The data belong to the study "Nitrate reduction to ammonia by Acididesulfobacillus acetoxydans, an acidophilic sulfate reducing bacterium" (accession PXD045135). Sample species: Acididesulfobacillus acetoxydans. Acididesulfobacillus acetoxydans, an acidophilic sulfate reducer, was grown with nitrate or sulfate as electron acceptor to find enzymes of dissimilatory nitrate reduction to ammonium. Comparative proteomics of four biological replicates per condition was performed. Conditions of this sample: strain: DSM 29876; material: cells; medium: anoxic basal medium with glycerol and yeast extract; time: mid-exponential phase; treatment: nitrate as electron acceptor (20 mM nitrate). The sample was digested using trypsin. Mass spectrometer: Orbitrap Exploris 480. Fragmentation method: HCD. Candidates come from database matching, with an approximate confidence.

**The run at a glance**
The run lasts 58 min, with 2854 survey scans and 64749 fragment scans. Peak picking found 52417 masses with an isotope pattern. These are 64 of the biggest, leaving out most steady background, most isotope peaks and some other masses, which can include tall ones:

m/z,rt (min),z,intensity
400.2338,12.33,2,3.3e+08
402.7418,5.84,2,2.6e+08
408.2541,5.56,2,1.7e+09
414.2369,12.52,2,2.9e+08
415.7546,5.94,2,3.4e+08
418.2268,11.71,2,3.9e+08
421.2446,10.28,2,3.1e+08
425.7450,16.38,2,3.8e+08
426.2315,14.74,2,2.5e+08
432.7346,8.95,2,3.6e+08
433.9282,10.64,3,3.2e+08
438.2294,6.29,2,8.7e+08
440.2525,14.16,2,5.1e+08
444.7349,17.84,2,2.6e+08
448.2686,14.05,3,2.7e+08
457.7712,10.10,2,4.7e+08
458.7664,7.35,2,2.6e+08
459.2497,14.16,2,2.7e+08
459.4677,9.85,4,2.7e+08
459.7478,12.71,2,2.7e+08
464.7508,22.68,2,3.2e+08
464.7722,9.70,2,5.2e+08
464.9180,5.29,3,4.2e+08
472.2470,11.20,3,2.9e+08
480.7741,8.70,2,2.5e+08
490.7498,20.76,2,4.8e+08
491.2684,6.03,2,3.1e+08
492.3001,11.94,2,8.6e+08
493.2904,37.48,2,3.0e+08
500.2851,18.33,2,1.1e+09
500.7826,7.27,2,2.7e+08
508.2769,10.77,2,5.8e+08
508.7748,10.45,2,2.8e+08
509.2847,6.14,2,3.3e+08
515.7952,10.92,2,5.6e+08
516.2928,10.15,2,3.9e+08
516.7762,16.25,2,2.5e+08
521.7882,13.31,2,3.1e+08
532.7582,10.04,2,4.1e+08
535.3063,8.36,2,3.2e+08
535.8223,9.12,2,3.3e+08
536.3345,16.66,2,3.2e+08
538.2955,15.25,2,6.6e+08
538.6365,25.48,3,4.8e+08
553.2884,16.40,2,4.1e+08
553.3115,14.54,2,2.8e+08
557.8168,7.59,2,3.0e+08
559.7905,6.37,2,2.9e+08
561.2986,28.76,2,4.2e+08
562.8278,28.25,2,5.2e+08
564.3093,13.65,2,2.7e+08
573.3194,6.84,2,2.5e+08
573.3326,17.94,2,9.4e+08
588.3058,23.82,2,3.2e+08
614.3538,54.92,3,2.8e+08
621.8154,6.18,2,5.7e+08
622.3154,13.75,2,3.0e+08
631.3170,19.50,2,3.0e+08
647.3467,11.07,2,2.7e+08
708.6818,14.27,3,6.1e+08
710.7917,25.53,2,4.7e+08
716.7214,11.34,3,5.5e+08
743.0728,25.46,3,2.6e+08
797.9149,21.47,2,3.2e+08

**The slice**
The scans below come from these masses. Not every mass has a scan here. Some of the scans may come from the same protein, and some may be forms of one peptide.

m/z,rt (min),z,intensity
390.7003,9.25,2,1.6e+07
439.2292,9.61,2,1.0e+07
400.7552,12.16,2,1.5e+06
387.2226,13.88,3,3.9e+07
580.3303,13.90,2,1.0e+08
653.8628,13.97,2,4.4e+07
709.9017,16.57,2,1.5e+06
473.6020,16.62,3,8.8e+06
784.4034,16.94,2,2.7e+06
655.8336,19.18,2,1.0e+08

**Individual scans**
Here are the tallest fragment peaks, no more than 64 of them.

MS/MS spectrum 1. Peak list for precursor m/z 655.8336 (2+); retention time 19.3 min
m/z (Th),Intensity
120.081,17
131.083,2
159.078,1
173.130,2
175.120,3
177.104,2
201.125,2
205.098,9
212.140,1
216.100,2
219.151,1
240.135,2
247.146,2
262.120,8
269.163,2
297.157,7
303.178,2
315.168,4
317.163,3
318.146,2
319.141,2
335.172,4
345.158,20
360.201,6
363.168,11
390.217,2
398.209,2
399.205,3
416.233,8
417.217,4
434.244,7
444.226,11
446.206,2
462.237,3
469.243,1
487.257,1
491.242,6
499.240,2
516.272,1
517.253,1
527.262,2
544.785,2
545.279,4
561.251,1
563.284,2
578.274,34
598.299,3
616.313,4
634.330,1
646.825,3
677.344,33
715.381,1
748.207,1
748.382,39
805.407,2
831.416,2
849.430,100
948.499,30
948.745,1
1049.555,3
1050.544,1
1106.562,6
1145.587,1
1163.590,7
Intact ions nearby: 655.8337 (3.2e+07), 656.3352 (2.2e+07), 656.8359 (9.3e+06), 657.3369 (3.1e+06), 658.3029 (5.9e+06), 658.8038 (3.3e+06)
Peptide candidates: {"FGGTVTAVSMGGAR": "99%"}
Labelled peaks:
  120.08 imm. F
  131.08 internal-GT-CO
  159.08 internal-GT
  173.13 internal-TV-CO
  175.12 y(1)
  177.10 a(2)
  201.13 internal-TV
  205.10 b(2)
  216.10 internal-GGT
  262.12 b(3)
  303.18 y(3)
  315.17 internal-GGTV
  335.17 a(4)
  345.16 b(4)-H2O
  360.20 y(4)
  363.17 b(4)
  434.24 a(5)
  444.23 b(5)-H2O
  462.24 b(5)
  491.24 y(5)
  516.27 y(11)-H2O^2
  544.79 y(12)-H2O^2
  545.28 b(6)-H2O
  561.25 y(6)-NH3
  563.28 b(6)
  578.27 y(6)
  616.31 b(7)-H2O
  646.83 precursor-H2O^2
  677.34 y(7)
  715.38 b(8)-H2O
  748.38 y(8)
  831.42 y(9)-H2O
  849.43 y(9)
  948.50 y(10)
  1049.56 y(11)
  1106.56 y(12)
  1145.59 y(13)-H2O
  1163.59 y(13)

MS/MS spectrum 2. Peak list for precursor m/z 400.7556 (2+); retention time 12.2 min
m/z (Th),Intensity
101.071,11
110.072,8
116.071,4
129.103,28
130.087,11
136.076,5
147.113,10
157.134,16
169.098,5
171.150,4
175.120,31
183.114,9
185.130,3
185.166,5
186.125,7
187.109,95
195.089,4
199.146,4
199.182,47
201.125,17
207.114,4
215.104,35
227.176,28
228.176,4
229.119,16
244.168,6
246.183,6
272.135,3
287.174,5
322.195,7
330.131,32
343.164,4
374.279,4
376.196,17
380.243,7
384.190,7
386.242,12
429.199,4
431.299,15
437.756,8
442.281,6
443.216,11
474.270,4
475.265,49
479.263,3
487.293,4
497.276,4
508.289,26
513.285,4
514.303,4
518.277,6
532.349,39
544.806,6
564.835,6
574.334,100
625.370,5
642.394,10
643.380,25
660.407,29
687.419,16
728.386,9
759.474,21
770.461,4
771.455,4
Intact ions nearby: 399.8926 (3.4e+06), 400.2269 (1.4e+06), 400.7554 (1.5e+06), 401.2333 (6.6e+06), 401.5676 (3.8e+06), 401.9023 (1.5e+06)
Peptide candidates: {"LLVVSNR": "99%"}
Labelled peaks:
  175.12 y(1)
  199.18 a(2)
  227.18 b(2)
  272.14 y(2)-NH3
  376.20 y(3)
  475.27 y(4)
  574.33 y(5)
  687.42 y(6)
Further peaks fit a co-eluting peptide: IDVDVQTGKVK (3+, m/z 401.23): y(1) 147.11, b(2) 229.12, y(2) 246.18, y(3) 374.28, y(4) 431.30, b(4) 443.22, y(5) 532.35, y(6) 660.41, y(7) 759.47

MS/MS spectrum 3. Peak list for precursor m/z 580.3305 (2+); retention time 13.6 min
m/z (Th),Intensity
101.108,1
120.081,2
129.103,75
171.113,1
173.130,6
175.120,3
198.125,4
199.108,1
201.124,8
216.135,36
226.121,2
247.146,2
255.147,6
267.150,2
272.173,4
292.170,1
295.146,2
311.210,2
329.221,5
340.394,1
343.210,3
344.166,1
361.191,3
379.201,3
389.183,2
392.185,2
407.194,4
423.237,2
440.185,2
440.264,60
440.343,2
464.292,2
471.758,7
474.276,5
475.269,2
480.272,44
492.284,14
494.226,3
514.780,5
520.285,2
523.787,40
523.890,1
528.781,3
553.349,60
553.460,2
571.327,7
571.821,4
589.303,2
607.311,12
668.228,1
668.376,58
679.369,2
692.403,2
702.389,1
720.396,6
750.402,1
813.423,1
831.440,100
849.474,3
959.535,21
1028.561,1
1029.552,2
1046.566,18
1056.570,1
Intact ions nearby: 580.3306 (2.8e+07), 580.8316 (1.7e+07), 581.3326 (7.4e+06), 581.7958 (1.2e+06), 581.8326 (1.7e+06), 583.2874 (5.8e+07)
Peptide candidates: {"ISKYDLPAPR": "99%"}
Labelled peaks:
  101.11 imm. K
  173.13 a(2)
  175.12 y(1)
  198.13 internal-SK-H2O
  201.12 b(2)
  216.14 internal-SK
  255.15 y(2)-NH3
  272.17 y(2)
  292.17 internal-KY
  311.21 b(3)-H2O
  329.22 b(3)
  343.21 y(3)
  361.19 internal-SKY-H2O
  379.20 internal-SKY
  392.19 internal-YDL
  407.19 internal-KYD
  423.24 y(4)-NH3
  440.26 y(4)
  464.29 a(4)
  471.76 y(8)-NH3^2
  474.28 b(4)-H2O
  480.27 y(8)^2
  492.28 b(4)
  494.23 internal-SKYD
  514.78 y(9)-H2O^2
  523.79 y(9)^2
  553.35 y(5)
  571.33 precursor-H2O^2
  571.82 precursor-NH3^2
  589.30 b(5)-H2O
  607.31 b(5)
  668.38 y(6)
  692.40 a(6)
  702.39 b(6)-H2O
  720.40 b(6)
  813.42 y(7)-H2O
  831.44 y(7)
  959.54 y(8)
  1028.56 y(9)-H2O
  1046.57 y(9)

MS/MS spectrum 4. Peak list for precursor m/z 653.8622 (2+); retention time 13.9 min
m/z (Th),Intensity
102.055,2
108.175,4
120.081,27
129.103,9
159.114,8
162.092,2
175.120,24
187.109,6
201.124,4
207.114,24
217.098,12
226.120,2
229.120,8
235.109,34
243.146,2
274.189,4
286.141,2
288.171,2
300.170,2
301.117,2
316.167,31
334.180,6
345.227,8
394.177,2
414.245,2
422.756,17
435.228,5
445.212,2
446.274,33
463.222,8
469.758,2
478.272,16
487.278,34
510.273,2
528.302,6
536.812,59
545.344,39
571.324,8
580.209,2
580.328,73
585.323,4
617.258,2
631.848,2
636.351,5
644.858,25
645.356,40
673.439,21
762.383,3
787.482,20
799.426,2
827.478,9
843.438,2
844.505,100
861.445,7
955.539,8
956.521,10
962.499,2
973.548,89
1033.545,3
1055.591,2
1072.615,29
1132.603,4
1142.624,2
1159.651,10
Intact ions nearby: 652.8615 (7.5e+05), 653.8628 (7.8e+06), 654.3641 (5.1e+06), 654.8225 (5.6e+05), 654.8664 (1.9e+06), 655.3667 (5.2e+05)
Peptide candidates: {"FSVEGNKVTAVR": "99%"}
Labelled peaks:
  102.06 imm. E
  120.08 imm. F
  159.11 internal-SV-CO
  175.12 y(1)
  187.11 internal-SV
  201.12 internal-VT
  207.11 a(2)
  217.10 b(2)-H2O
  229.12 internal-VE
  235.11 b(2)
  243.15 internal-NK
  274.19 y(2)
  286.14 internal-VEG
  300.17 internal-GNK
  301.12 internal-EGN
  316.17 b(3)-H2O
  334.18 b(3)
  345.23 y(3)
  414.25 y(8)-NH3^2
  422.76 y(8)^2
  435.23 a(4)
  445.21 b(4)-H2O
  446.27 y(4)
  463.22 b(4)
  478.27 y(9)-H2O^2
  487.28 y(9)^2
  528.30 y(10)-NH3^2
  536.81 y(10)^2
  545.34 y(5)
  571.32 y(11)-H2O^2
  580.33 y(11)^2
  617.26 b(6)-NH3
  644.86 precursor-H2O^2
  645.36 precursor-NH3^2
  673.44 y(6)
  762.38 b(7)
  787.48 y(7)
  827.48 y(8)-NH3
  843.44 b(8)-H2O
  844.51 y(8)
  861.45 b(8)
  955.54 y(9)-H2O
  956.52 y(9)-NH3
  962.50 b(9)
  973.55 y(9)
  1033.55 b(10)
  1055.59 y(10)-NH3
  1072.62 y(10)
  1132.60 b(11)
  1142.62 y(11)-NH3
  1159.65 y(11)

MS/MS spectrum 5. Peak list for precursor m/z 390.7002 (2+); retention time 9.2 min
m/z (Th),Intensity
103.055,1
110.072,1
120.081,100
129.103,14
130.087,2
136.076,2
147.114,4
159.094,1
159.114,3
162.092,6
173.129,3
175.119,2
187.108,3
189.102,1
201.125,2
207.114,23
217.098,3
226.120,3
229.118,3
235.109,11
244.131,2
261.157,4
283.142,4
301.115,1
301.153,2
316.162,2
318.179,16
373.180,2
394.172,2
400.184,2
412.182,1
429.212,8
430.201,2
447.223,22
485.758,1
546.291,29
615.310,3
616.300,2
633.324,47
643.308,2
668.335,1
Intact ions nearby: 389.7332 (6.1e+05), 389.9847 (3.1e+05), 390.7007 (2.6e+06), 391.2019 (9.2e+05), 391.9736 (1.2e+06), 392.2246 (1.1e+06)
Relative to scan 4, the neutral mass is about 526.32 Da lighter. Shared peaks include scan 4's b(2). Shifted by that mass: scan 4's y(6) to 147.11 (y(1) here), y(7) to 261.16 (y(2) here), y(8) to 318.18 (y(3) here), y(9) to 447.22 (y(4) here), y(10) to 546.29 (y(5) here).
Peptide candidates: {"FSVEGNK": "99%"}
Labelled peaks:
  120.08 imm. F
  129.10 y(1)-H2O
  130.09 y(1)-NH3
  147.11 y(1)
  159.11 internal-SV-CO
  187.11 internal-SV
  201.13 internal-VE-CO
  207.11 a(2)
  217.10 b(2)-H2O
  229.12 internal-VE
  235.11 b(2)
  244.13 y(2)-NH3
  261.16 y(2)
  301.12 internal-EGN
  301.15 y(3)-NH3
  318.18 y(3)
  400.18 internal-VEGN
  429.21 y(4)-H2O
  447.22 y(4)
  546.29 y(5)
  615.31 y(6)-H2O
  616.30 y(6)-NH3
  633.32 y(6)

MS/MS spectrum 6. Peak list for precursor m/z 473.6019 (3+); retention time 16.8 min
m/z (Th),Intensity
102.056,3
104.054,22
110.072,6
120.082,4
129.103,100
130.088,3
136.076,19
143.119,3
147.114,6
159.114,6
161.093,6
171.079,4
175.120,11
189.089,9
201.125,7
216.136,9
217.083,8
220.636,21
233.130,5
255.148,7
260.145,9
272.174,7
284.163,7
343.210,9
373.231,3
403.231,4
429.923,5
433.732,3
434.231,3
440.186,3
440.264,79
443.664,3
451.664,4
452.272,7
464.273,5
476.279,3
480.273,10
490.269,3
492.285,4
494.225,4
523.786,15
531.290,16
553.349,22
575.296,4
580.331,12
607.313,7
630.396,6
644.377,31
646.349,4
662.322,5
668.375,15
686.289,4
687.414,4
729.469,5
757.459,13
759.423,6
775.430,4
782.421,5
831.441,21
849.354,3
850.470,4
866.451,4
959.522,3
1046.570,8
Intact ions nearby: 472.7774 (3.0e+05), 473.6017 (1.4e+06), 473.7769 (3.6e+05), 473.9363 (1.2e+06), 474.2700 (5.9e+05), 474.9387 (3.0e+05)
Relative to scan 3, the neutral mass is about 259.14 Da heavier. Shared peaks include that scan's y(3), y(4), y(5), y(6), y(7), y(8)^2, y(9) and y(9)^2. Shifted by that mass: scan 3's b(5) to 866.45 (b(7) here).
Peptide candidates: {"MKISKYDLPAPR": "99%"}
Labelled peaks:
  104.05 imm. M
  136.08 imm. Y
  175.12 y(1)
  201.13 internal-IS
  216.14 internal-SK
  220.64 y(4)^2
  255.15 y(2)-NH3
  260.15 b(2)
  272.17 y(2)
  343.21 y(3)
  373.23 b(3)
  429.92 y(11)^3
  433.73 b(7)^2
  434.23 b(7)^2 isotope
  440.26 y(4)
  480.27 y(8)^2
  490.27 b(8)^2
  492.29 internal-ISKY
  494.23 internal-SKYD
  523.79 y(9)^2
  553.35 y(5)
  580.33 y(10)^2
  644.38 y(11)^2
  668.38 y(6)
  831.44 y(7)
  866.45 b(7)
  1046.57 y(9)

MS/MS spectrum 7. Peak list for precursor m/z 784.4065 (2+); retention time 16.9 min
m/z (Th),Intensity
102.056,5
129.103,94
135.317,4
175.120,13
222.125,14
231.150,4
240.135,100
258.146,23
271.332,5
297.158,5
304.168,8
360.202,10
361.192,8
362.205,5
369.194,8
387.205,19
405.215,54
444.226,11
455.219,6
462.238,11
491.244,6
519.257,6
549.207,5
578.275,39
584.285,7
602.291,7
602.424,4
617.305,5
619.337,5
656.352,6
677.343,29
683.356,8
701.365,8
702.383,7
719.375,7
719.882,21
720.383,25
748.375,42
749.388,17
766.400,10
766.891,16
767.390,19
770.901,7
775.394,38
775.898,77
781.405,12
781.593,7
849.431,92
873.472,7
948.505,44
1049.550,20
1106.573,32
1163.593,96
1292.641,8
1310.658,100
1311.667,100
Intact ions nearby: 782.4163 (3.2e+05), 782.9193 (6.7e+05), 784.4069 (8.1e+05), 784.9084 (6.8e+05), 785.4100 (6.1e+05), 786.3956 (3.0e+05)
Against scan 1, the neutral mass is about 257.15 Da heavier. The peaks in common include scan 1's y(6), y(7), y(8), y(9), y(10), y(11), y(12) and y(13). Moved by the same mass: scan 1's b(2) to 462.24 (b(4) here), b(3) to 519.26 (b(5) here), b(5) to 719.38 (b(7) here).
Peptide candidates: {"EKFGGTVTAVSMGGAR": "99%"}
Labelled peaks:
  102.06 a(1)
  175.12 y(1)
  240.14 b(2)-H2O
  258.15 b(2)
  360.20 y(4)
  387.21 b(3)-H2O
  405.22 b(3)
  444.23 b(4)-H2O
  462.24 b(4)
  491.24 y(5)
  519.26 b(5)
  578.28 y(6)
  602.29 b(6)-H2O
  677.34 y(7)
  701.37 b(7)-H2O
  719.38 b(7)
  719.88 y(15)^2
  720.38 y(15)^2 isotope
  748.38 y(8)
  775.39 precursor-H2O^2
  775.90 precursor-NH3^2
  849.43 y(9)
  948.51 y(10)
  1049.55 y(11)
  1106.57 y(12)
  1163.59 y(13)
  1292.64 y(14)-H2O
  1310.66 y(14)
  1311.67 y(14) isotope

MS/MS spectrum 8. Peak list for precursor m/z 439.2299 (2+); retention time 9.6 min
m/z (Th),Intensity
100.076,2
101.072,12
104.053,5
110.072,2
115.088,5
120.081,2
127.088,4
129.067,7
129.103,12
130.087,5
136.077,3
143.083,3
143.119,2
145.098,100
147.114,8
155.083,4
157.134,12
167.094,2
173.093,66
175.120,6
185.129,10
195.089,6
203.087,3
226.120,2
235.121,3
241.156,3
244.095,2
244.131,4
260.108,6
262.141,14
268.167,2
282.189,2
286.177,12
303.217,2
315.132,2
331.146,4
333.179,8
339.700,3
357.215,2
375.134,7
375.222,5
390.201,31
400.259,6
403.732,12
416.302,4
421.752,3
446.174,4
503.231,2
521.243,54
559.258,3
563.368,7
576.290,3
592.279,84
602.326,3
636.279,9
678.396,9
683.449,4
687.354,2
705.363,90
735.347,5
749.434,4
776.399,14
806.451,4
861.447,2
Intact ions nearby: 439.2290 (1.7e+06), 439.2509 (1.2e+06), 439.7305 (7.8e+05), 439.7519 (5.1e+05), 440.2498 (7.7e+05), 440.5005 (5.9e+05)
Peptide candidates: {"TALAMGADK": "99%"}
Labelled peaks:
  101.07 internal-GA-CO
  104.05 imm. M
  129.07 internal-GA
  129.10 y(1)-H2O
  130.09 y(1)-NH3
  145.10 a(2)
  147.11 y(1)
  155.08 b(2)-H2O
  157.13 internal-AL-CO
  173.09 b(2)
  185.13 internal-AL
  203.09 internal-AM
  244.10 internal-GAD
  244.13 y(2)-H2O
  260.11 internal-AMG
  262.14 y(2)
  268.17 b(3)-H2O
  286.18 b(3)
  331.15 internal-AMGA
  333.18 y(3)
  357.22 b(4)
  375.13 internal-MGAD
  390.20 y(4)
  503.23 y(5)-H2O
  521.24 y(5)
  592.28 y(6)
  687.35 y(7)-H2O
  705.36 y(7)
  776.40 y(8)

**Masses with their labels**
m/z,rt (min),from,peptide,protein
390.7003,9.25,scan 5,FSVEGNK,Electron transfer flavoprotein subunit beta (A0A8S0X370)
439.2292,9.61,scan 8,TALAMGADK,Electron transfer flavoprotein subunit beta (A0A8S0X370)
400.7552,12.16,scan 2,LLVVSNR,"Alpha,alpha-trehalose-phosphate synthase [UDP-forming] A (A0A8S0Y270)"
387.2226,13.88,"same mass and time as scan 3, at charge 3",ISKYDLPAPR,Electron transfer flavoprotein subunit beta (A0A8S0X370)
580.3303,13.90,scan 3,ISKYDLPAPR,Electron transfer flavoprotein subunit beta (A0A8S0X370)
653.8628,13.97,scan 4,FSVEGNKVTAVR,Electron transfer flavoprotein subunit beta (A0A8S0X370)
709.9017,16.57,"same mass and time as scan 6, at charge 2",MKISKYDLPAPR,Electron transfer flavoprotein subunit beta (A0A8S0X370)
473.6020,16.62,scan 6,MKISKYDLPAPR,Electron transfer flavoprotein subunit beta (A0A8S0X370)
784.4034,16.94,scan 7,EKFGGTVTAVSMGGAR,Electron transfer flavoprotein subunit beta (A0A8S0X370)
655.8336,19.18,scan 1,FGGTVTAVSMGGAR,Electron transfer flavoprotein subunit beta (A0A8S0X370)

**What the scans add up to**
- Scans 1, 3, 4, 5, 6, 7 and 8: 7 peptides of Electron transfer flavoprotein subunit beta (DEACI_0459, A0A8S0X370). These scans cover residues 50-65, 72-80, 146-157 and 218-229 of its 257 residues.